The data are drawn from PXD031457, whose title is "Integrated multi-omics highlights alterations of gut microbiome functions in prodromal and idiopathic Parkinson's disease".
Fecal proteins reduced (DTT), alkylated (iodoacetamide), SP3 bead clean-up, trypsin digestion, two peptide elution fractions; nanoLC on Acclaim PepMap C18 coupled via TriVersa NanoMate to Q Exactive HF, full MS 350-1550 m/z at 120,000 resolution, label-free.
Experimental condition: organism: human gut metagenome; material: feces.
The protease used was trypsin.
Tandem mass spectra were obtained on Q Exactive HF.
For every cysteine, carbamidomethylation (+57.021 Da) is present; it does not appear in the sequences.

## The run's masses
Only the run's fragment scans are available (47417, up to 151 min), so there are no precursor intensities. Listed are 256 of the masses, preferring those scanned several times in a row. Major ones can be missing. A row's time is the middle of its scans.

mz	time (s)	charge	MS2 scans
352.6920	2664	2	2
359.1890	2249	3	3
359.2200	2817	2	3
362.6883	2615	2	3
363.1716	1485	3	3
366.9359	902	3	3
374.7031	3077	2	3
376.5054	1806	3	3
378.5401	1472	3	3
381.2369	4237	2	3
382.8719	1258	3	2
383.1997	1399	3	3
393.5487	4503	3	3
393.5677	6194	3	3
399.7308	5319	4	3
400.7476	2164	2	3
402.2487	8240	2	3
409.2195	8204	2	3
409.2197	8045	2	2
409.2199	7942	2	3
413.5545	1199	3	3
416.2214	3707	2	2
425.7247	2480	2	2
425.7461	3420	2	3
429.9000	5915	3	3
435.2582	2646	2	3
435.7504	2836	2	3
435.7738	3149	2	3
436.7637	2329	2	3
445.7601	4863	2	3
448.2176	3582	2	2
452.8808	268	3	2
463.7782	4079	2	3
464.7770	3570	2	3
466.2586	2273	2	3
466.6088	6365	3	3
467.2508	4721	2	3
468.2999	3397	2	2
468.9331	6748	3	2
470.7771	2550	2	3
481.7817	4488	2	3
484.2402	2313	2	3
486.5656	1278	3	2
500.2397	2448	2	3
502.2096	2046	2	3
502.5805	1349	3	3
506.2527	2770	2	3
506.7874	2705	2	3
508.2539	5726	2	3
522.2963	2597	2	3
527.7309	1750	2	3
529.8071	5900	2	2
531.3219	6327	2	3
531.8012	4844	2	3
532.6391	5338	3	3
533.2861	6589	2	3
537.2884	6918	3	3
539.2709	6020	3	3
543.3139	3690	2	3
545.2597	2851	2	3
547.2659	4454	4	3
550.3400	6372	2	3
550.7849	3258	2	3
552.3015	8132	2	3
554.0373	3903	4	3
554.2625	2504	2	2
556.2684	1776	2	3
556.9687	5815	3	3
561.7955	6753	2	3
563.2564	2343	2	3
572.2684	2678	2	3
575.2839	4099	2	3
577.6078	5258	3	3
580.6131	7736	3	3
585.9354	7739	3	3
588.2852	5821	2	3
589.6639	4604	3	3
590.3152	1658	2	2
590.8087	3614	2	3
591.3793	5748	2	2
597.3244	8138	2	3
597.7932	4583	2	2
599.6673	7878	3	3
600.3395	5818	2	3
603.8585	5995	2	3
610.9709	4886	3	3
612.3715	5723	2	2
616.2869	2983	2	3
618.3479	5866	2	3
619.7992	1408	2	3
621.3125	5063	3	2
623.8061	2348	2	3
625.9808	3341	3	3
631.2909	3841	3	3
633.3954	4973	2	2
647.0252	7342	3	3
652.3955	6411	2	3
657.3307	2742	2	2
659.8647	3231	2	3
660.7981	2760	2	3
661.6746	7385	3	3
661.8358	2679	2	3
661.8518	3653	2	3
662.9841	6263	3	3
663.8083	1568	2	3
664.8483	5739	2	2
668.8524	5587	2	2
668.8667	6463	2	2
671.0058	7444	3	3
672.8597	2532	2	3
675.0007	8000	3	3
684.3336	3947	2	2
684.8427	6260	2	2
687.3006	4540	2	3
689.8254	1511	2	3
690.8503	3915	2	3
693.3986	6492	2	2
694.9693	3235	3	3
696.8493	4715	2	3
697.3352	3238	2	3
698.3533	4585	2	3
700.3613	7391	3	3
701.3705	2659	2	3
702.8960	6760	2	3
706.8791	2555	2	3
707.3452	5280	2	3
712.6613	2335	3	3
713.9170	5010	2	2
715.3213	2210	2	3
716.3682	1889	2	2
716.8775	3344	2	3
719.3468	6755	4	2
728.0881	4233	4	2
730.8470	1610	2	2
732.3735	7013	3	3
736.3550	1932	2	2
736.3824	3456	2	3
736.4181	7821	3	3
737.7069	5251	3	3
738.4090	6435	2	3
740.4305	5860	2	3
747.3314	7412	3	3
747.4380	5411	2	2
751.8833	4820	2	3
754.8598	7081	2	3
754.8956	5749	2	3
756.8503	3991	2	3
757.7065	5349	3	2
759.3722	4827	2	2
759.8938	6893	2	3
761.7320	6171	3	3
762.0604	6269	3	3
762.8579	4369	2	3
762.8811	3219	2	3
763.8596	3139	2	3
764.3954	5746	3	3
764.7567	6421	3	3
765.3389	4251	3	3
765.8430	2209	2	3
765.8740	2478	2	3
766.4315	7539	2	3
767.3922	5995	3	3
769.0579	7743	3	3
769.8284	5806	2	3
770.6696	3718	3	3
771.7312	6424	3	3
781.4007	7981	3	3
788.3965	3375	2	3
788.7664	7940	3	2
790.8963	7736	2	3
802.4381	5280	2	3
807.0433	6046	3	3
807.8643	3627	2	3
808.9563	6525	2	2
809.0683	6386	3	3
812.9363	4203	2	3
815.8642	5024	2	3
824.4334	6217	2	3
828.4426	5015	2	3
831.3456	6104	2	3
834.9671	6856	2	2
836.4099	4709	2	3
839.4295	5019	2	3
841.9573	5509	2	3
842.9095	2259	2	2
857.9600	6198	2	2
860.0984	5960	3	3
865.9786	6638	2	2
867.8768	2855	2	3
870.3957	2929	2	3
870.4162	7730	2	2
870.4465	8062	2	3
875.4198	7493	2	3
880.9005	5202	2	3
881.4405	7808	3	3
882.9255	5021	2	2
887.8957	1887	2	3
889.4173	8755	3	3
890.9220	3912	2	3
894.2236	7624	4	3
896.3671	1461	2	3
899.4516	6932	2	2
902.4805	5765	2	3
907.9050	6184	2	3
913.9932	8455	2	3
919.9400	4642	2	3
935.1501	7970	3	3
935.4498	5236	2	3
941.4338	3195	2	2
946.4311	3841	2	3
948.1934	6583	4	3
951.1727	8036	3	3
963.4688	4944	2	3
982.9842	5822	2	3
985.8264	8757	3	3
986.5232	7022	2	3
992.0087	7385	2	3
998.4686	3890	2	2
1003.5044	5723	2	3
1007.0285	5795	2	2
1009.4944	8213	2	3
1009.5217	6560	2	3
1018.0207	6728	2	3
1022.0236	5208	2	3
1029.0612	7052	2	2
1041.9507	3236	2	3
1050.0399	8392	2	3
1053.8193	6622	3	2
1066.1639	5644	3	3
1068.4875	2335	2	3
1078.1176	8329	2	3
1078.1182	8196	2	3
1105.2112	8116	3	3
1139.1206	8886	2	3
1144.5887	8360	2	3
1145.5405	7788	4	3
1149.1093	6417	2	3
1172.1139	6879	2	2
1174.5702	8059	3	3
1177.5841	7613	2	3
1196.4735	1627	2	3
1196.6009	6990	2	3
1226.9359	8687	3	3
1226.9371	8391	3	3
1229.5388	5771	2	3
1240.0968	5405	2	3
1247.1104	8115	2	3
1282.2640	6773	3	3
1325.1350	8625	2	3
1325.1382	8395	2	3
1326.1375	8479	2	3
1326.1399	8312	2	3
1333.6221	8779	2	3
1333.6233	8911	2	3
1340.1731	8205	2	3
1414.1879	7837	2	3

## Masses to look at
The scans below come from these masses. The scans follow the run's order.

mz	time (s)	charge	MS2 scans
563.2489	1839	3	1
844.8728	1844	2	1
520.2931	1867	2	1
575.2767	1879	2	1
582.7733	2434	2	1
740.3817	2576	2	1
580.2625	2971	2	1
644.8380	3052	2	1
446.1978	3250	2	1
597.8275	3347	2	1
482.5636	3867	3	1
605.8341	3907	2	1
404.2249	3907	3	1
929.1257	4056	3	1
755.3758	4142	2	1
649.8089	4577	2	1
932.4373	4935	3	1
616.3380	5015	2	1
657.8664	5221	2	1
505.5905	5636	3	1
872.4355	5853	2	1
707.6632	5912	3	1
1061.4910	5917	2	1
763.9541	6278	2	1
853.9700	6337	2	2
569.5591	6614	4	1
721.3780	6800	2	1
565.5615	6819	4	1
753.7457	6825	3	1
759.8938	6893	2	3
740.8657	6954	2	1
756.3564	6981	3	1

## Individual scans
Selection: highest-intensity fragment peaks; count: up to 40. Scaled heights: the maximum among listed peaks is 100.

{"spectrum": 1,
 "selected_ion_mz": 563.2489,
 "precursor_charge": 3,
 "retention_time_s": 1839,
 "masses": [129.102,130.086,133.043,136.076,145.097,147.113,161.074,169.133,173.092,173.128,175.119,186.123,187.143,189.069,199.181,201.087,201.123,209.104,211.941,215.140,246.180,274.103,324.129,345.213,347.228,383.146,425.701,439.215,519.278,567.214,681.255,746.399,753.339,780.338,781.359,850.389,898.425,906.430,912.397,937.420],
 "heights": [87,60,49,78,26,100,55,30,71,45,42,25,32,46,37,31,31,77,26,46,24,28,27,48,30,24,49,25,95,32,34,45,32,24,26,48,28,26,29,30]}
Proposed sequence: AHDENNTCNIGDTVK
Est. probability: 0.99
Runners-up: none close
Assignments:
- y(1), 147.11
- y(2), 246.18
- y(3), 347.23
- y(5), 519.28
- y(7), 746.40
- y(8), 906.43
- b(2), 209.10
- b(3), 324.13
- b(5), 567.21
- b(6), 681.26
- y(1)-H2O, 129.10
- y(1)-NH3, 130.09
- b(7)-NH3++, 383.15
- int. GDT, 274.10
- Imm-C(cam), 133.04

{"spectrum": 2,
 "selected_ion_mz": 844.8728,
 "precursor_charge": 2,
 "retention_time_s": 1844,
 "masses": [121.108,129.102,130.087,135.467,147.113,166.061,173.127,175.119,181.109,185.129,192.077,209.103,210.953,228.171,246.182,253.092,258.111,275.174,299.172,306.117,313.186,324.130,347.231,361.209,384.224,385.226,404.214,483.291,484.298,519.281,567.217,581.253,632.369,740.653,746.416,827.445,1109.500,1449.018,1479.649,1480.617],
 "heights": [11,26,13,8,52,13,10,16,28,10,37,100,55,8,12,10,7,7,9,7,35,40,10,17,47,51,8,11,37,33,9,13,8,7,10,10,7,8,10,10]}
Proposed sequence: AHDENNTCNIGDTVK picked at isotope +1
Est. probability: 0.99
Runners-up: none close
Assignments:
- y(1), 147.11
- y(2), 246.18
- y(3), 347.23
- y(5), 519.28
- y(6), 632.37
- y(7), 746.42
- y(13), 1479.65
- b(2), 209.10
- b(3), 324.13
- b(5), 567.22
- y(1)-H2O, 129.10
- y(1)-NH3, 130.09
- y(2)-H2O, 228.17
- b(3)-H2O, 306.12
- a(2), 181.11
- int. HD, 253.09

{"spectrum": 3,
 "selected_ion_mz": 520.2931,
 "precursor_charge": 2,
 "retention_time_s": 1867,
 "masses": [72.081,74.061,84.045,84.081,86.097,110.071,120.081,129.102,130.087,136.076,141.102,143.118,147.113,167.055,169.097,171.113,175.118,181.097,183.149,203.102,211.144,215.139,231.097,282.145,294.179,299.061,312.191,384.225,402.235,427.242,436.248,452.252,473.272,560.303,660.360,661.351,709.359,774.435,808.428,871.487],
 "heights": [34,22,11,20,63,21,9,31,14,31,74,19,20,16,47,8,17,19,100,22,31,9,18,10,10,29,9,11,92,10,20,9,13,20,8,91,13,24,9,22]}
Proposed sequence: PAPITSAPGTK
Est. probability: 0.99
Runners-up: none close
Assignments:
- y(1), 147.11
- y(4), 402.24
- y(5), 473.27
- y(6), 560.30
- y(7), 661.35
- y(8), 774.44
- y(9), 871.49
- y(9)++, 436.25
- b(2), 169.10
- y(1)-H2O, 129.10
- y(1)-NH3, 130.09
- y(4)-H2O, 384.23
- y(9)-H2O++, 427.24
- a(2), 141.10
- int. PI-CO, 183.15
- int. PI, 211.14
- int. IT, 215.14
- int. PIT-H2O, 294.18
- int. PIT, 312.19
- Imm-T, 74.06
- Imm-K-NH3, 84.08
- Imm-L/I, 86.10

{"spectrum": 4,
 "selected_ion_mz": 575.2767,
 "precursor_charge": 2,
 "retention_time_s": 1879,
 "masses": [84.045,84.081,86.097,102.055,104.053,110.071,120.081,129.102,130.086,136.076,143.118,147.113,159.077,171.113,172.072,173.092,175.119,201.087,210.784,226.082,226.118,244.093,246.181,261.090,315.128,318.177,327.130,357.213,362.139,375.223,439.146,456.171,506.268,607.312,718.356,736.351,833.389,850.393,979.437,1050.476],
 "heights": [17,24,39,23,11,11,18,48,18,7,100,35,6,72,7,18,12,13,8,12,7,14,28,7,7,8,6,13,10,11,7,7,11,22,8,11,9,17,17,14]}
Proposed sequence: VAENETMEVK
Est. probability: 0.99
Runners-up: none close
Assignments:
- y(1), 147.11
- y(2), 246.18
- y(3), 375.22
- y(4), 506.27
- y(5), 607.31
- y(6), 736.35
- y(7), 850.39
- y(8), 979.44
- y(9), 1050.48
- b(2), 171.11
- y(1)-H2O, 129.10
- y(1)-NH3, 130.09
- y(3)-H2O, 357.21
- a(2), 143.12
- int. AE-CO, 173.09
- int. AE, 201.09
- int. EN-H2O, 226.08
- int. EN, 244.09
- int. ME, 261.09
- int. AEN, 315.13
- int. ETM, 362.14
- Imm-E-H2O, 84.05
- Imm-K-NH3, 84.08
- Imm-E, 102.06
- Imm-M, 104.05

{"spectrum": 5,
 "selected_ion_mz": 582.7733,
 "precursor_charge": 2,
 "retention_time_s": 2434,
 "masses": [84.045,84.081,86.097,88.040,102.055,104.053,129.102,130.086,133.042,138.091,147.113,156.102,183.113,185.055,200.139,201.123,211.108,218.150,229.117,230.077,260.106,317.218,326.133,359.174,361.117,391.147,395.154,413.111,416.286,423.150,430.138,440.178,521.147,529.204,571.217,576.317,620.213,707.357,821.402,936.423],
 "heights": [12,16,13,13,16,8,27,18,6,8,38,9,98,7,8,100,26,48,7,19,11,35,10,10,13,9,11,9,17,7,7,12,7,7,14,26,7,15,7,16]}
Proposed sequence: EVDNMCVVAK
Est. probability: 0.99
Runners-up: none close
Assignments:
- y(1), 147.11
- y(2), 218.15
- y(3), 317.22
- y(4), 416.29
- y(5), 576.32
- y(6), 707.36
- y(7), 821.40
- y(8), 936.42
- b(2), 229.12
- y(1)-H2O, 129.10
- y(1)-NH3, 130.09
- y(2)-H2O, 200.14
- b(2)-H2O, 211.11
- b(3)-H2O, 326.13
- b(4)-H2O, 440.18
- b(5)-H2O, 571.22
- a(1), 102.06
- a(2), 201.12
- int. DN, 230.08
- int. CV, 260.11
- int. CVV, 359.17
- int. DNM, 361.12
- int. MCV, 391.15
- int. DNMC, 521.15
- Imm-E-H2O, 84.05
- Imm-K-NH3, 84.08
- Imm-D, 88.04
- Imm-M, 104.05
- Imm-C(cam), 133.04

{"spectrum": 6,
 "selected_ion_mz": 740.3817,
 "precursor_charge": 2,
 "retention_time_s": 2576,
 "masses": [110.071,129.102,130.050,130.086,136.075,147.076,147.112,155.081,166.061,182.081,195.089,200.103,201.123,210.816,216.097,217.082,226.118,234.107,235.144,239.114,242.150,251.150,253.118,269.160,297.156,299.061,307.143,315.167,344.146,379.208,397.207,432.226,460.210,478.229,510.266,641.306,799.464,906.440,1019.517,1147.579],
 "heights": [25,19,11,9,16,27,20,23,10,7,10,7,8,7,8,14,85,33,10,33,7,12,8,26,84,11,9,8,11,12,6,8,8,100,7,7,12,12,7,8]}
Proposed sequence: THNQEAPSLQNIK
Est. probability: 0.90
Runners-up: none close
Assignments:
- y(1), 147.11
- y(7), 799.46
- b(2), 239.11
- y(1)-H2O, 129.10
- y(1)-NH3, 130.09
- Imm-H, 110.07

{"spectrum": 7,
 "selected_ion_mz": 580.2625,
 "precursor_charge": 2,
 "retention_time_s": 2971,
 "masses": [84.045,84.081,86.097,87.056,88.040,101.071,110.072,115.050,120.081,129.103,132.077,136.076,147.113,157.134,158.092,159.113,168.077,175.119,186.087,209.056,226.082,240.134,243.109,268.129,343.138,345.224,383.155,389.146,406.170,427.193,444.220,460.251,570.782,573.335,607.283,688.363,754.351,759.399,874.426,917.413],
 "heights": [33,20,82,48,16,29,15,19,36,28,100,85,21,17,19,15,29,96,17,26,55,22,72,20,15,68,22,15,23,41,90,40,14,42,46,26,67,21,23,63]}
Proposed sequence: NQYFYPGDR
Est. probability: 0.99
Runners-up: none close
Assignments:
- y(1), 175.12
- y(4), 444.22
- y(5), 607.28
- y(6), 754.35
- y(7), 917.41
- b(2), 243.11
- b(3), 406.17
- y(1)-NH3, 158.09
- y(4)-NH3, 427.19
- b(2)-NH3, 226.08
- b(3)-NH3, 389.15
- a(1), 87.06
- Imm-Q-NH3, 84.05
- Imm-D, 88.04
- Imm-Q, 101.07
- Imm-F, 120.08
- Imm-Y, 136.08

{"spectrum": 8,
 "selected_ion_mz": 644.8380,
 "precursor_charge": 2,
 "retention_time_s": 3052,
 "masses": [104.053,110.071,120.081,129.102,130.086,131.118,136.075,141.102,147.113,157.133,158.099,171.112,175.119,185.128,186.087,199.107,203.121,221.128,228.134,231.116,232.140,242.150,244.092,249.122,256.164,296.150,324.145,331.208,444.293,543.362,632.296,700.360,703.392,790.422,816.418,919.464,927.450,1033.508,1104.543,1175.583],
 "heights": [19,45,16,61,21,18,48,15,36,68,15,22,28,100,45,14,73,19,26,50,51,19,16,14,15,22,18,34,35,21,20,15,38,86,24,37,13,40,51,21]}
Proposed sequence: IAANESCVIVGR
Est. probability: 0.99
Runners-up: none close
Assignments:
- y(1), 175.12
- y(2), 232.14
- y(3), 331.21
- y(4), 444.29
- y(5), 543.36
- y(6), 703.39
- y(7), 790.42
- y(8), 919.46
- y(9), 1033.51
- y(10), 1104.54
- y(11), 1175.58
- b(2), 185.13
- b(3), 256.16
- a(2), 157.13
- int. AN, 186.09
- int. NE, 244.09

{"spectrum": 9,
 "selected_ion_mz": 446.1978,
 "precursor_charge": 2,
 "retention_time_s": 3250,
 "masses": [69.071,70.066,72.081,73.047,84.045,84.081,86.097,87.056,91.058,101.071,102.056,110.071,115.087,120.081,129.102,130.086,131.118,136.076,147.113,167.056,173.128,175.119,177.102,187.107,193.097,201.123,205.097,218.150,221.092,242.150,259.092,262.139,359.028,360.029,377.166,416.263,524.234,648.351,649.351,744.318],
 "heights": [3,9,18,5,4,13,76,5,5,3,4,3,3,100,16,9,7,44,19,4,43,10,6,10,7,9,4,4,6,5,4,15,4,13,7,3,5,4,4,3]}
Proposed sequence: FGYFDDK
Est. probability: 0.99
Runners-up: none close
Assignments:
- y(1), 147.11
- y(2), 262.14
- y(3), 377.17
- y(4), 524.23
- y(6), 744.32
- b(2), 205.10
- y(1)-H2O, 129.10
- y(1)-NH3, 130.09
- a(2), 177.10
- int. GY-CO, 193.10
- int. GY, 221.09
- Imm-K-NH3, 84.08
- Imm-F, 120.08
- Imm-Y, 136.08

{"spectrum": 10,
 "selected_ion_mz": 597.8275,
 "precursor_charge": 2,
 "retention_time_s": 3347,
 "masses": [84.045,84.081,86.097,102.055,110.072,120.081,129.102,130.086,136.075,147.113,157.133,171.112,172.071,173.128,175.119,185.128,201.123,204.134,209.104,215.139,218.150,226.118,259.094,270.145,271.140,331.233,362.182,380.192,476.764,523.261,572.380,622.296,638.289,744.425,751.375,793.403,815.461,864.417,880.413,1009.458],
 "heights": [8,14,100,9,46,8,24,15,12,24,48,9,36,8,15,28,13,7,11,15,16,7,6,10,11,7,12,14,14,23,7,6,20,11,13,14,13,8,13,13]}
Proposed sequence: ELHAGDIGALAK
Est. probability: 0.50
Runners-up: ELHAGDIGAIAK (0.50)
Assignments under the best match:
- y(1), 147.11
- y(2), 218.15
- y(3), 331.23
- y(6), 572.38
- y(8), 744.43
- y(9), 815.46
- y(10)++, 476.76
- b(3), 380.19
- b(9), 864.42
- y(1)-H2O, 129.10
- y(1)-NH3, 130.09
- y(2)-NH3, 201.12
- b(3)-H2O, 362.18
- a(1), 102.06
- a(2), 215.14
- int. AL-CO, 157.13
- int. IG, 171.11
- int. AL, 185.13
- int. HA, 209.10
- Imm-E-H2O, 84.05
- Imm-K-NH3, 84.08
- Imm-L/I, 86.10
- Imm-H, 110.07

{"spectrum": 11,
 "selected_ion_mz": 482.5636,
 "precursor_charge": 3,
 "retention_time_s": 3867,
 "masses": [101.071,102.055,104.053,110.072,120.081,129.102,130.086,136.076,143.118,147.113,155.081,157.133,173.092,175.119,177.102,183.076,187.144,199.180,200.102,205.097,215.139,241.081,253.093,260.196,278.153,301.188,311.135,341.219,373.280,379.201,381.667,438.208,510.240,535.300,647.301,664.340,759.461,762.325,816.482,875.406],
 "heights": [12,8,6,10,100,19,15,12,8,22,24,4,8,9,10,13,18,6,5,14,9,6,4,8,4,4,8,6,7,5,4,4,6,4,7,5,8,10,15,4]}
Proposed sequence: EAQELIDHMTMK
Est. probability: 0.99
Runners-up: none close
Assignments:
- y(1), 147.11
- y(2), 278.15
- y(3), 379.20
- y(4), 510.24
- y(5), 647.30
- y(6), 762.33
- y(6)++, 381.67
- y(7), 875.41
- y(7)++, 438.21
- y(1)-H2O, 129.10
- y(1)-NH3, 130.09
- b(2)-H2O, 183.08
- b(3)-H2O, 311.14
- a(1), 102.06
- a(2), 173.09
- Imm-Q, 101.07
- Imm-M, 104.05
- Imm-H, 110.07

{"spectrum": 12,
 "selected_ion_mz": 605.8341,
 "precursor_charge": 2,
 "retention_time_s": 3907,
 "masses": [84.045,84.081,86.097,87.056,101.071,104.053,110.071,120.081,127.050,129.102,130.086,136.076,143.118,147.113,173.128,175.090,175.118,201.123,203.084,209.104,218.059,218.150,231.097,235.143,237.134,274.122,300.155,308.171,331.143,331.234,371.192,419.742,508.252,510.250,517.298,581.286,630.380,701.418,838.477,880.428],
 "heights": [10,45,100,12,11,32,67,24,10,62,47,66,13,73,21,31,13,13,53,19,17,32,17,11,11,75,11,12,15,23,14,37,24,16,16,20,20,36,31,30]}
Proposed sequence: MAAVHAIADLAK
Est. probability: 0.99
Runners-up: none close
Assignments:
- y(1), 147.11
- y(2), 218.15
- y(3), 331.23
- y(5), 517.30
- y(6), 630.38
- y(7), 701.42
- y(8), 838.48
- y(8)++, 419.74
- b(2), 203.08
- b(3), 274.12
- b(5), 510.25
- b(6), 581.29
- b(9), 880.43
- y(1)-H2O, 129.10
- y(1)-NH3, 130.09
- y(2)-NH3, 201.12
- a(2), 175.09
- int. HA, 209.10
- int. VH, 237.13
- int. IAD, 300.16
- int. AVH, 308.17
- int. AIAD, 371.19
- Imm-K-NH3, 84.08
- Imm-L/I, 86.10
- Imm-M, 104.05
- Imm-H, 110.07

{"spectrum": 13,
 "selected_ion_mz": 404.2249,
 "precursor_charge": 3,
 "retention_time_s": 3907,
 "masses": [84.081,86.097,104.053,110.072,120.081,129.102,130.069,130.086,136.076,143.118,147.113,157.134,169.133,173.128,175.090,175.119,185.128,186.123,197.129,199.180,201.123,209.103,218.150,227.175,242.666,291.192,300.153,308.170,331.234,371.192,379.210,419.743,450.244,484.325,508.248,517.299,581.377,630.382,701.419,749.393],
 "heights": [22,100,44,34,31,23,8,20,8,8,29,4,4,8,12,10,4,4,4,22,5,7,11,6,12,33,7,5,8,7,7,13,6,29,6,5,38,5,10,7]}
The same neutral mass as scan 12, at another charge and at about the same time. Recurring here: scan 12's y(1), y(2), y(3), y(5), y(6), y(7) and y(8)++.
Proposed sequence: MAAVHAIADLAK
Est. probability: 0.99
Runners-up: none close
Assignments:
- y(1), 147.11
- y(2), 218.15
- y(3), 331.23
- y(5), 517.30
- y(6), 630.38
- y(7), 701.42
- y(8)++, 419.74
- y(1)-H2O, 129.10
- y(1)-NH3, 130.09
- y(2)-NH3, 201.12
- a(2), 175.09
- int. AI-CO, 157.13
- int. AI, 185.13
- int. HA, 209.10
- int. IAD, 300.15
- int. AVH, 308.17
- int. AIAD, 371.19
- int. AAVH, 379.21
- Imm-K-NH3, 84.08
- Imm-L/I, 86.10
- Imm-M, 104.05
- Imm-H, 110.07

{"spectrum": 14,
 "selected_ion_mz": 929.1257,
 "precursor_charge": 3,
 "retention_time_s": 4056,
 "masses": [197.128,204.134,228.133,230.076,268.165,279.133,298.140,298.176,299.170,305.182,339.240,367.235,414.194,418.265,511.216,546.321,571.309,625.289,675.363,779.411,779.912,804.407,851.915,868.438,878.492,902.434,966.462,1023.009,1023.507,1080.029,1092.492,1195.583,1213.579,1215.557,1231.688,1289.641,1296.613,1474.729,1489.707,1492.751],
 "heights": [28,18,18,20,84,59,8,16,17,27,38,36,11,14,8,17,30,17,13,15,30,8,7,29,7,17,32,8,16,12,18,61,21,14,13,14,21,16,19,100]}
Proposed sequence: IANDNVNLGATGGVAENENKEEGALTGK
Est. probability: 0.99
Runners-up: none close
Assignments:
- y(2), 204.13
- y(3), 305.18
- y(4), 418.27
- y(6), 546.32
- y(7), 675.36
- y(8), 804.41
- y(12), 1289.64
- y(14), 1489.71
- y(17)++, 851.92
- y(18)++, 902.43
- y(20)++, 966.46
- y(21)++, 1023.01
- y(22)++, 1080.03
- b(3), 299.17
- b(4), 414.19
- b(5)-NH3, 511.22
- int. GVA, 228.13
- y(21)++ iso1, 1023.51

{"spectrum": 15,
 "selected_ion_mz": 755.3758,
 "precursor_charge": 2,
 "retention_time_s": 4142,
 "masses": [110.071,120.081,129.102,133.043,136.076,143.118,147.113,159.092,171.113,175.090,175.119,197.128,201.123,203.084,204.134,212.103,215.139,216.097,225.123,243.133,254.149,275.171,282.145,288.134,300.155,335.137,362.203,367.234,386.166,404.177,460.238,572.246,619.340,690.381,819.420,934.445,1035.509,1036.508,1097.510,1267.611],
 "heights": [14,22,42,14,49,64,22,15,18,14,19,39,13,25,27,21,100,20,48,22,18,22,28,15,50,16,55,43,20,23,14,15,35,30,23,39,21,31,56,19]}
Proposed sequence: EIGIYDEAGSISAGK
Est. probability: 0.99
Runners-up: none close
Assignments:
- y(1), 147.11
- y(2), 204.13
- y(3), 275.17
- y(4), 362.20
- y(7), 619.34
- y(8), 690.38
- y(9), 819.42
- y(10), 934.45
- y(11), 1097.51
- y(13), 1267.61
- b(2), 243.13
- b(3), 300.16
- y(1)-H2O, 129.10
- b(2)-H2O, 225.12
- b(3)-H2O, 282.15
- a(2), 215.14
- int. IG-CO, 143.12
- int. IG, 171.11
- int. SI, 201.12
- int. AGS, 216.10
- Imm-Y, 136.08

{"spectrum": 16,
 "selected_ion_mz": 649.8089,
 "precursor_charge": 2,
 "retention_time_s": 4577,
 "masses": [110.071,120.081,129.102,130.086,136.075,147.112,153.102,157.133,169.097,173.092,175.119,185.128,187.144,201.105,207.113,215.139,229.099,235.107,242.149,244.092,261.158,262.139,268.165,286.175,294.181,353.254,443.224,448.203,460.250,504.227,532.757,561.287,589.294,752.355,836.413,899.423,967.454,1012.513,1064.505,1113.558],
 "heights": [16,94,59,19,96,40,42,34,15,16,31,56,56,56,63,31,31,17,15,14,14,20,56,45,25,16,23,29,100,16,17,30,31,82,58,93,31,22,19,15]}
Proposed sequence: YAPMFQIGEDK
Est. probability: 0.50
Runners-up: YAPMFQLGEDK (0.50)
Assignments under the best match:
- y(1), 147.11
- y(2), 262.14
- y(4), 448.20
- y(5), 561.29
- y(7), 836.41
- y(8), 967.45
- y(9), 1064.51
- y(9)++, 532.76
- b(2), 235.11
- y(1)-H2O, 129.10
- y(1)-NH3, 130.09
- a(2), 207.11
- int. PMFQ, 504.23
- Imm-F, 120.08
- Imm-Y, 136.08

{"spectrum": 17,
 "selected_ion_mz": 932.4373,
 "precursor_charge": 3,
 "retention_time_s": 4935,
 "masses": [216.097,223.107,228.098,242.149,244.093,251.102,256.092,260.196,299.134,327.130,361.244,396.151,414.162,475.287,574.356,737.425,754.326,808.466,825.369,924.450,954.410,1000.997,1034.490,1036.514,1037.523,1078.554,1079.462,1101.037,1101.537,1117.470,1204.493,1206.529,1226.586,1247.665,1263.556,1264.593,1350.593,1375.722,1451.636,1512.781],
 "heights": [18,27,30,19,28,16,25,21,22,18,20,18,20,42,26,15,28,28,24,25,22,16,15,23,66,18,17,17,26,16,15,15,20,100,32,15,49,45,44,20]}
Proposed sequence: ADGTSYEACINTHGAPLGGDAYVNTIK
Est. probability: 0.99
Runners-up: none close
Assignments:
- y(2), 260.20
- y(3), 361.24
- y(4), 475.29
- y(5), 574.36
- y(6), 737.43
- y(10), 1037.52
- y(12), 1247.67
- y(14), 1375.72
- y(15), 1512.78
- y(19)++, 1001.00
- y(20)++, 1036.51
- y(21)++, 1101.04
- b(3), 244.09
- b(4)-H2O, 327.13
- b(5)-H2O, 414.16
- a(3), 216.10
- int. SY-CO, 223.11
- int. SY, 251.10
- y(21)++ iso1, 1101.54

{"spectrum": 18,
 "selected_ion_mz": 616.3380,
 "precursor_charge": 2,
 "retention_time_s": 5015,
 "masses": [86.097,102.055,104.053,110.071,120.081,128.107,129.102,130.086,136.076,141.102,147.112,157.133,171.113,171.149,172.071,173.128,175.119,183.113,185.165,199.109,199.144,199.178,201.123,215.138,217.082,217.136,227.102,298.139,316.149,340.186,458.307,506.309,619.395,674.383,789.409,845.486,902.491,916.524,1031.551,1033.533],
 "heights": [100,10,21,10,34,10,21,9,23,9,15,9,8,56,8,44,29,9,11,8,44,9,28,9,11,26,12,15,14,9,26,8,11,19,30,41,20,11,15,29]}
Proposed sequence: VVMIDTDIGLR
Est. probability: 0.99
Runners-up: none close
Assignments:
- y(1), 175.12
- y(4), 458.31
- y(6), 674.38
- y(7), 789.41
- y(8), 902.49
- y(9), 1033.53
- b(2), 199.14
- a(2), 171.15
- int. IG, 171.11
- int. DT, 217.08
- Imm-L/I, 86.10
- Imm-M, 104.05

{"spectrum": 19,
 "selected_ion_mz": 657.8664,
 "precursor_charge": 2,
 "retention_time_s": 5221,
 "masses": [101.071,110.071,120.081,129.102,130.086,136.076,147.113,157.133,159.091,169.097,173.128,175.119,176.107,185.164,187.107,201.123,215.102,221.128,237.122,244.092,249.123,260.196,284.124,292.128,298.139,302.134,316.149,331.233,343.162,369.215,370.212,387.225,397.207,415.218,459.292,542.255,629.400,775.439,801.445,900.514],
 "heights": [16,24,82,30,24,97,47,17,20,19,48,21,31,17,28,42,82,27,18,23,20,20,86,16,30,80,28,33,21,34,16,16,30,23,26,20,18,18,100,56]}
Proposed sequence: VDSLVGDAVQAIK
Est. probability: 0.99
Runners-up: none close
Assignments:
- y(1), 147.11
- y(2), 260.20
- y(3), 331.23
- y(4), 459.29
- y(6), 629.40
- y(8), 801.45
- y(9), 900.51
- b(2), 215.10
- b(3), 302.13
- b(4), 415.22
- y(1)-H2O, 129.10
- y(1)-NH3, 130.09
- b(3)-H2O, 284.12
- b(4)-H2O, 397.21
- a(2), 187.11
- a(4), 387.23
- int. SL-CO, 173.13
- int. SL, 201.12
- int. GDA, 244.09
- int. DSL-H2O, 298.14
- int. DSL, 316.15
- int. VGDA, 343.16
- Imm-Q, 101.07

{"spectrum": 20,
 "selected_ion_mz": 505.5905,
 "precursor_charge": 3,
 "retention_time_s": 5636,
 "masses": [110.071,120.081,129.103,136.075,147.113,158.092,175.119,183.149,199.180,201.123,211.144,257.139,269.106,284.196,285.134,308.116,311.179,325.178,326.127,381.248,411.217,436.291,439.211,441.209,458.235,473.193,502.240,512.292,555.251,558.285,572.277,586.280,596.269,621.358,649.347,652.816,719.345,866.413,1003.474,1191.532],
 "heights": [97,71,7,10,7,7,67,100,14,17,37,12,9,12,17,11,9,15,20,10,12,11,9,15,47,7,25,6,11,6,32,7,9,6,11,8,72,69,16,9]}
Proposed sequence: PLIGMHFFNPADR
Est. probability: 0.99
Runners-up: none close
Assignments:
- y(1), 175.12
- y(4), 458.24
- y(5), 572.28
- y(6), 719.35
- y(7), 866.41
- y(8), 1003.47
- y(8)++, 502.24
- y(10), 1191.53
- y(10)++, 596.27
- y(11)++, 652.82
- b(2), 211.14
- b(4), 381.25
- b(5), 512.29
- b(6), 649.35
- b(6)++, 325.18
- y(1)-NH3, 158.09
- y(4)-NH3, 441.21
- y(5)-NH3, 555.25
- a(2), 183.15
- int. HF-CO, 257.14
- int. MH, 269.11
- int. LIG, 284.20
- int. HF, 285.13
- int. GMH, 326.13
- int. IGMH, 439.21
- int. GMHF, 473.19
- Imm-H, 110.07
- Imm-F, 120.08

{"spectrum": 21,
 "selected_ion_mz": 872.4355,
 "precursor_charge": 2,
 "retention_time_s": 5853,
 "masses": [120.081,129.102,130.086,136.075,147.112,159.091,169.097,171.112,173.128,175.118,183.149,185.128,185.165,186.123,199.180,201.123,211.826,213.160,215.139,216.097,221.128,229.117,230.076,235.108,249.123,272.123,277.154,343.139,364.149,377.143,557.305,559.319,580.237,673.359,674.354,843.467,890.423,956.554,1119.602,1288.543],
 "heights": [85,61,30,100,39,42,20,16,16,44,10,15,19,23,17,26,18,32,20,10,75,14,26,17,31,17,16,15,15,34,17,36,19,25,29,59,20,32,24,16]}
Proposed sequence: TFDNFYIGINGGAQVK
Est. probability: 0.99
Runners-up: none close
Assignments:
- y(1), 147.11
- y(6), 559.32
- y(7), 673.36
- y(9), 843.47
- y(10), 956.55
- y(11), 1119.60
- b(2), 249.12
- b(3), 364.15
- y(1)-H2O, 129.10
- y(1)-NH3, 130.09
- a(2), 221.13
- int. IG, 171.11
- int. DN, 230.08
- int. YI, 277.15
- int. FDN, 377.14
- Imm-F, 120.08
- Imm-Y, 136.08

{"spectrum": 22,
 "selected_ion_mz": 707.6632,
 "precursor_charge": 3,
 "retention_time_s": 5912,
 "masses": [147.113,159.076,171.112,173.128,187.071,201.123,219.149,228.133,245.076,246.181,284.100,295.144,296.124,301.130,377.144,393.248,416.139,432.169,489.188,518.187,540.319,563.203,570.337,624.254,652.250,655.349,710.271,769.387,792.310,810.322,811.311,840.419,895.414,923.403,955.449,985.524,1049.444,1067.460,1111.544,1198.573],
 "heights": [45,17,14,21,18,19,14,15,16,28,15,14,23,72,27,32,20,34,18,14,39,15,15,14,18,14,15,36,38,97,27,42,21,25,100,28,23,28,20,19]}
Proposed sequence: YHMGYTGISGVDANDFFVK
Est. probability: 0.99
Runners-up: none close
Assignments:
- y(1), 147.11
- y(2), 246.18
- y(3), 393.25
- y(4), 540.32
- y(5), 655.35
- y(6), 769.39
- y(7), 840.42
- y(8), 955.45
- y(10), 1111.54
- y(11), 1198.57
- b(2), 301.13
- b(3), 432.17
- b(4), 489.19
- b(5), 652.25
- b(7), 810.32
- b(8), 923.40
- b(10), 1067.46
- b(7)-H2O, 792.31
- b(10)-H2O, 1049.44
- a(5), 624.25
- a(8), 895.41
- int. TG, 159.08
- int. GI, 171.11
- int. IS-CO, 173.13
- int. DA, 187.07
- int. IS, 201.12
- int. FF, 295.14
- int. NDF, 377.14
- int. DAND, 416.14

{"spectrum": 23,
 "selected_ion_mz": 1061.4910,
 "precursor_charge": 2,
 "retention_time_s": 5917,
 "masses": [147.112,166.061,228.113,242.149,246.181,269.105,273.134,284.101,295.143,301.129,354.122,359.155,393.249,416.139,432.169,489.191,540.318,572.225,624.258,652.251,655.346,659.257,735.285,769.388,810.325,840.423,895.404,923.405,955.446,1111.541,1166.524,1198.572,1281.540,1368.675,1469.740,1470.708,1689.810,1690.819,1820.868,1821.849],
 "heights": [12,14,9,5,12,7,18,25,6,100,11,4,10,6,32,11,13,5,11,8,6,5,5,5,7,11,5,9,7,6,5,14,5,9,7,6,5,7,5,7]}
Proposed sequence: YHMGYTGISGVDANDFFVK picked at isotope +1
Est. probability: 0.99
Runners-up: none close
Assignments:
- y(1), 147.11
- y(2), 246.18
- y(3), 393.25
- y(4), 540.32
- y(5), 655.35
- y(6), 769.39
- y(7), 840.42
- y(8), 955.45
- y(10), 1111.54
- y(11), 1198.57
- y(13), 1368.68
- y(16), 1689.81
- b(2), 301.13
- b(3), 432.17
- b(4), 489.19
- b(5), 652.25
- b(7), 810.33
- b(8), 923.41
- b(11), 1166.52
- b(6)-H2O, 735.29
- a(2), 273.13
- a(5), 624.26
- int. HM, 269.11
- int. FF, 295.14
- int. SGVD, 359.16
- int. DAND, 416.14
- y(16) iso1, 1690.82

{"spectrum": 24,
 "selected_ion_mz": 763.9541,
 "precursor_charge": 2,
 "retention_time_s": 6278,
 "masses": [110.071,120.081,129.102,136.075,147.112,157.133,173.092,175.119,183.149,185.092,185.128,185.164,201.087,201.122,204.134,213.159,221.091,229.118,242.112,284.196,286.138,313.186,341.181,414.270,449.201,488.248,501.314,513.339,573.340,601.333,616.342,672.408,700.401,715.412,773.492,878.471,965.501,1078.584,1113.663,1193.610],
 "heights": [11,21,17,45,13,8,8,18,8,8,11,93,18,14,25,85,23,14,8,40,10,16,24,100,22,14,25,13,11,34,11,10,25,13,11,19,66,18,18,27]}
Proposed sequence: VIAEPSGVFLVPLGK picked at isotope +1
Est. probability: 0.99
Runners-up: none close
Assignments:
- y(1), 147.11
- y(2), 204.13
- y(4), 414.27
- y(5), 513.34
- y(7), 773.49
- y(11), 1113.66
- b(2), 213.16
- b(3), 284.20
- y(1)-H2O, 129.10
- a(2), 185.16
- int. IA-CO, 157.13
- int. AE-CO, 173.09
- int. PS, 185.09
- int. IA, 185.13
- int. AE, 201.09
- int. PSG, 242.11
- int. PSGV, 341.18
- int. PSGVF, 488.25
- int. PSGVFL, 601.33
- Imm-F, 120.08

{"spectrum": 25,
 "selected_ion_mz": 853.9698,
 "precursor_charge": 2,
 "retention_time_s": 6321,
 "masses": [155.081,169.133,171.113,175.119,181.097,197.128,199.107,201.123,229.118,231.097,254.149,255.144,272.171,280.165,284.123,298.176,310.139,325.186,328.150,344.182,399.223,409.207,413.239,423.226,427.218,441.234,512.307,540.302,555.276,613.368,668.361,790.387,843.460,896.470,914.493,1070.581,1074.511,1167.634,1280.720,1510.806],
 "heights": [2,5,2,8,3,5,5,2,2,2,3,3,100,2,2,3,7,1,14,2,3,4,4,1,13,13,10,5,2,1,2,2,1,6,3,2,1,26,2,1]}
Proposed sequence: VPTELPGVATEILDPR
Est. probability: 0.99
Runners-up: none close
Assignments:
- y(1), 175.12
- y(2), 272.17
- y(5), 613.37
- y(7), 843.46
- y(8), 914.49
- y(10), 1070.58
- y(11), 1167.63
- y(12), 1280.72
- y(14), 1510.81
- b(2), 197.13
- b(3), 298.18
- b(4), 427.22
- b(5), 540.30
- y(2)-NH3, 255.14
- b(3)-H2O, 280.17
- b(4)-H2O, 409.21
- a(2), 169.13
- a(4), 399.22
- a(5), 512.31
- int. PG, 155.08
- int. VA, 171.11
- int. PT-H2O, 181.10
- int. PT, 199.11
- int. LD-CO, 201.12
- int. LD, 229.12
- int. TE, 231.10
- int. PGV, 254.15
- int. PTE-H2O, 310.14
- int. PGVA, 325.19
- int. PTE, 328.15
- int. TEL, 344.18
- int. PTEL, 441.23
- int. PGVATE, 555.28

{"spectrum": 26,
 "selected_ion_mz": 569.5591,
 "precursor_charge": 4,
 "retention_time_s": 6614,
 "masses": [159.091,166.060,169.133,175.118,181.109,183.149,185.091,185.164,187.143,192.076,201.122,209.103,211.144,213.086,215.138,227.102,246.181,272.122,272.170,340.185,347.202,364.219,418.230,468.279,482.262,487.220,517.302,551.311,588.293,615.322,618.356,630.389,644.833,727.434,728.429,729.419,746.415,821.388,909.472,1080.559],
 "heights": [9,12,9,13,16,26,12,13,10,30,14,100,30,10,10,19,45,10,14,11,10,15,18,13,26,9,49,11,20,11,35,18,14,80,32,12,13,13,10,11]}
Proposed sequence: AHPDWTIKPEIM[+15.9949]IPLVGDVK
Est. probability: 0.99
Runners-up: none close
Assignments:
- y(2), 246.18
- y(3)++, 181.11
- y(4), 418.23
- y(5), 517.30
- y(6), 630.39
- y(7), 727.43
- y(7)++, 364.22
- b(2), 209.10
- b(7), 821.39
- b(10)++, 588.29
- b(11)++, 644.83
- int. IP-CO, 183.15
- int. PD-CO, 185.09
- int. TI-CO, 187.14
- int. IP, 211.14
- int. PD, 213.09
- int. TI, 215.14
- int. PE, 227.10
- int. VGD, 272.12
- int. PEI, 340.19
- int. IKPE, 468.28
- int. PLVGD, 482.26
- int. PEIM[+15.9949], 487.22
- Imm-W, 159.09

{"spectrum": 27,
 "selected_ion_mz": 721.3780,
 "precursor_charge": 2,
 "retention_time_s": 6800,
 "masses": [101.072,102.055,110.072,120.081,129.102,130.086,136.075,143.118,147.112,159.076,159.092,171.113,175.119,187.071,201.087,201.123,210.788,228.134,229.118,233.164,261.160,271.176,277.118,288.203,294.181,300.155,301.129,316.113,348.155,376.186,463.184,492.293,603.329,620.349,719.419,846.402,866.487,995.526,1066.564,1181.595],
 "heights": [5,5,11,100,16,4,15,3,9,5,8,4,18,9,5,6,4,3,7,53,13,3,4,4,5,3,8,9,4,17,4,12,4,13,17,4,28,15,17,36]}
Proposed sequence: FLDAEFVQGFIR
Est. probability: 0.99
Runners-up: none close
Assignments:
- y(1), 175.12
- y(2), 288.20
- y(4), 492.29
- y(5), 620.35
- y(6), 719.42
- y(7), 866.49
- y(8), 995.53
- y(9), 1066.56
- y(10), 1181.60
- b(2), 261.16
- b(3), 376.19
- y(2)-NH3, 271.18
- y(5)-NH3, 603.33
- a(2), 233.16
- int. DA-CO, 159.08
- int. DA, 187.07
- int. AE, 201.09
- int. LD-CO, 201.12
- int. VQ, 228.13
- int. LD, 229.12
- int. EF, 277.12
- int. LDA, 300.16
- int. DAE, 316.11
- int. AEF, 348.16
- int. DAEF, 463.18
- Imm-Q, 101.07
- Imm-E, 102.06
- Imm-F, 120.08

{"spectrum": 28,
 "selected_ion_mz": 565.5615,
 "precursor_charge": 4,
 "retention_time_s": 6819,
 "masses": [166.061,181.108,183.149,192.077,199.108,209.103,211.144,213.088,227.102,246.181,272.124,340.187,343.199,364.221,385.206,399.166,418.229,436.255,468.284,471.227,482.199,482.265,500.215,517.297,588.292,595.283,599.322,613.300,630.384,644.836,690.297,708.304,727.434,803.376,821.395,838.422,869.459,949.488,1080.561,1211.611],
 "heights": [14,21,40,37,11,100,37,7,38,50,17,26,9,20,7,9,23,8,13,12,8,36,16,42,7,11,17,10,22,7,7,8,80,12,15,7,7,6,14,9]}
Relative to scan 26, this peptide measures about 15.99 Da lighter. Recurring here: scan 26's b(11)++, y(2), y(3)++, y(4), y(5), y(6), y(7) and y(7)++.
Proposed sequence: AHPDWTIKPEIMIPLVGDVK
Est. probability: 0.99
Runners-up: none close
Assignments:
- y(2), 246.18
- y(3)++, 181.11
- y(4), 418.23
- y(5), 517.30
- y(6), 630.38
- y(7), 727.43
- y(7)++, 364.22
- b(2), 209.10
- b(6), 708.30
- b(7), 821.40
- b(8), 949.49
- b(10)++, 588.29
- b(11)++, 644.84
- y(3)-H2O, 343.20
- b(6)-H2O, 690.30
- b(7)-H2O, 803.38
- int. IP-CO, 183.15
- int. PE-CO, 199.11
- int. IP, 211.14
- int. PD, 213.09
- int. PE, 227.10
- int. VGD, 272.12
- int. PEI, 340.19
- int. LVGD, 385.21
- int. PDW, 399.17
- int. IKPE, 468.28
- int. PEIM, 471.23
- int. PDWT, 500.22
- int. PDWTI, 613.30

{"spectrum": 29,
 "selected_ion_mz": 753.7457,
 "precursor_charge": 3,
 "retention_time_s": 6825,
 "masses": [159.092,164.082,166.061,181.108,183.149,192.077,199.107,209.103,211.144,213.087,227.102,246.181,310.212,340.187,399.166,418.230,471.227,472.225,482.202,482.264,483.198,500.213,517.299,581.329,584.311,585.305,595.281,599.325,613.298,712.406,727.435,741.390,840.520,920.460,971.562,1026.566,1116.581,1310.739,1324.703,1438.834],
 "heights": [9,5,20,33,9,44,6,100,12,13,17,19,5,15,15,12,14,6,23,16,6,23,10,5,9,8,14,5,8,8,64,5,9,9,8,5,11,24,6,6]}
The same neutral mass as scan 28, in a different charge state and at about the same time. The peaks in common include that scan's b(2), y(2), y(3)++, y(4), y(5) and y(7).
Proposed sequence: AHPDWTIKPEIMIPLVGDVK
Est. probability: 0.99
Runners-up: none close
Assignments:
- y(2), 246.18
- y(3)++, 181.11
- y(4), 418.23
- y(5), 517.30
- y(7), 727.44
- y(8), 840.52
- y(9), 971.56
- y(12), 1310.74
- y(13), 1438.83
- b(2), 209.10
- int. IP-CO, 183.15
- int. PE-CO, 199.11
- int. IP, 211.14
- int. PD, 213.09
- int. PE, 227.10
- int. PLV, 310.21
- int. PEI, 340.19
- int. PDW, 399.17
- int. PEIM, 471.23
- int. PLVGD, 482.26
- int. PDWT, 500.21
- int. PLVGDV, 581.33
- int. PEIMI, 584.31
- int. PDWTI, 613.30
- int. PDWTIK, 741.39
- Imm-W, 159.09

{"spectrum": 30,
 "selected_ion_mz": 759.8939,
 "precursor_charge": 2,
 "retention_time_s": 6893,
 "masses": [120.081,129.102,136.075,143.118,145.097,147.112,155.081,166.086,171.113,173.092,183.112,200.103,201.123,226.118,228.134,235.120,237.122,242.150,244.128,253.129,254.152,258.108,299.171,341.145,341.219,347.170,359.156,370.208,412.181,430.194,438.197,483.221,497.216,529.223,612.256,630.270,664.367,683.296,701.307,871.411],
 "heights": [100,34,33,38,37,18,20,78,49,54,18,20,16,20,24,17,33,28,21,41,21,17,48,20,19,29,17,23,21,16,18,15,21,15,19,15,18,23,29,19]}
Proposed sequence: TAADAAEAIGIGLQAF
Est. probability: 0.99
Runners-up: none close
Assignments:
- y(1), 166.09
- y(2), 237.12
- b(2), 173.09
- b(3), 244.13
- b(4), 359.16
- b(5), 430.19
- b(7), 630.27
- b(8), 701.31
- b(10), 871.41
- y(3)-H2O, 347.17
- b(2)-H2O, 155.08
- b(3)-H2O, 226.12
- b(4)-H2O, 341.15
- b(5)-H2O, 412.18
- b(6)-H2O, 483.22
- b(7)-H2O, 612.26
- b(8)-H2O, 683.30
- a(2), 145.10
- int. IG-CO, 143.12
- int. IG, 171.11
- int. QA, 200.10
- int. GIG, 228.13
- int. LQ, 242.15
- int. AAD, 258.11
- int. GLQ, 299.17
- int. IGIG, 341.22
- int. GLQA, 370.21
- Imm-F, 120.08

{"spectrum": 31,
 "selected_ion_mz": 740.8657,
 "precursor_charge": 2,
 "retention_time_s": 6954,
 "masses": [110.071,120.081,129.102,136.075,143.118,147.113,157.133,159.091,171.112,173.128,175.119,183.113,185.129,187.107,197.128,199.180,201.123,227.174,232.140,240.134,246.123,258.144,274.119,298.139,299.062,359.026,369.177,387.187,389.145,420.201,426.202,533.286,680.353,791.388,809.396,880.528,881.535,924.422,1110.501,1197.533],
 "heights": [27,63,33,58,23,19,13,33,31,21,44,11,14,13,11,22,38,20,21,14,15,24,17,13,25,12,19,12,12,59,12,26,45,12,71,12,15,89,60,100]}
Proposed sequence: LGISWDEFIGMGR
Est. probability: 0.99
Runners-up: none close
Assignments:
- y(1), 175.12
- y(2), 232.14
- y(4), 420.20
- y(5), 533.29
- y(6), 680.35
- y(7), 809.40
- y(8), 924.42
- y(9), 1110.50
- y(10), 1197.53
- b(2), 171.11
- y(7)-H2O, 791.39
- a(2), 143.12
- int. IS-CO, 173.13
- int. IS-H2O, 183.11
- int. IS, 201.12
- int. GIS-H2O, 240.13
- int. SW-CO, 246.12
- int. GIS, 258.14
- int. SW, 274.12
- int. SWD, 389.15
- Imm-F, 120.08
- Imm-W, 159.09

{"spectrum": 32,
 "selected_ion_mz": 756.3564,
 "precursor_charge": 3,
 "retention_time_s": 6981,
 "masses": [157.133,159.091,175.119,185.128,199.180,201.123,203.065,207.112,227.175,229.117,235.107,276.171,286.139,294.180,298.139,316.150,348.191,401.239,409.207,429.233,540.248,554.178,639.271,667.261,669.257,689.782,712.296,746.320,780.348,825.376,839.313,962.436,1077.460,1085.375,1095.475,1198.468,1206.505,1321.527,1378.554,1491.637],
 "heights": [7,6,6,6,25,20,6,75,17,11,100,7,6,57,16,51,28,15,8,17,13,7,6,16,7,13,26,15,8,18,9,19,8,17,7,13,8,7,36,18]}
Proposed sequence: YAILSDILGDEDHLGDMDFK
Est. probability: 0.99
Runners-up: none close
Assignments:
- y(2), 294.18
- y(3), 409.21
- y(4), 540.25
- y(6), 712.30
- y(7), 825.38
- y(8), 962.44
- y(9), 1077.46
- y(10), 1206.51
- y(11), 1321.53
- y(12), 1378.55
- y(12)++, 689.78
- y(13), 1491.64
- y(13)++, 746.32
- b(2), 235.11
- b(3), 348.19
- y(2)-H2O, 276.17
- a(2), 207.11
- int. AI-CO, 157.13
- int. AI, 185.13
- int. IL-CO, 199.18
- int. LS, 201.12
- int. SD, 203.07
- int. IL, 227.18
- int. DI, 229.12
- int. LGD, 286.14
- int. LSD-H2O, 298.14
- int. LSD, 316.15
- int. ILSD, 429.23

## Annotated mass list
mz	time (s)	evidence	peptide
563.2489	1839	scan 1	AHDENNTCNIGDTVK
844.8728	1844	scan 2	AHDENNTCNIGDTVK picked at isotope +1
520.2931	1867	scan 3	PAPITSAPGTK
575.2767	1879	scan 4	VAENETMEVK
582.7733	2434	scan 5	EVDNMCVVAK
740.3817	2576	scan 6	THNQEAPSLQNIK
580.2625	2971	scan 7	NQYFYPGDR
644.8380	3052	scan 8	IAANESCVIVGR
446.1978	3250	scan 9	FGYFDDK
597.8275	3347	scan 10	ELHAGDIGALAK (I or L uncertain)
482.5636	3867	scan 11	EAQELIDHMTMK
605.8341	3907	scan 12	MAAVHAIADLAK
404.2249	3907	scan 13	MAAVHAIADLAK
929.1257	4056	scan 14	IANDNVNLGATGGVAENENKEEGALTGK
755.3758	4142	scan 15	EIGIYDEAGSISAGK
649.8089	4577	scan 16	YAPMFQIGEDK (I or L uncertain)
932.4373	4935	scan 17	ADGTSYEACINTHGAPLGGDAYVNTIK
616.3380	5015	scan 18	VVMIDTDIGLR
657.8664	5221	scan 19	VDSLVGDAVQAIK
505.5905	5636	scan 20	PLIGMHFFNPADR
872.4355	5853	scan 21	TFDNFYIGINGGAQVK
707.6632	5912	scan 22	YHMGYTGISGVDANDFFVK
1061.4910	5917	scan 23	YHMGYTGISGVDANDFFVK picked at isotope +1
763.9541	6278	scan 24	VIAEPSGVFLVPLGK picked at isotope +1
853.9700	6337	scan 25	VPTELPGVATEILDPR
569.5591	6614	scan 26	AHPDWTIKPEIM[+15.9949]IPLVGDVK
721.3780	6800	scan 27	FLDAEFVQGFIR
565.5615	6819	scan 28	AHPDWTIKPEIMIPLVGDVK
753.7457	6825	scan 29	AHPDWTIKPEIMIPLVGDVK
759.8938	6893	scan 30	TAADAAEAIGIGLQAF
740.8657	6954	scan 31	LGISWDEFIGMGR
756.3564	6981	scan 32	YAILSDILGDEDHLGDMDFK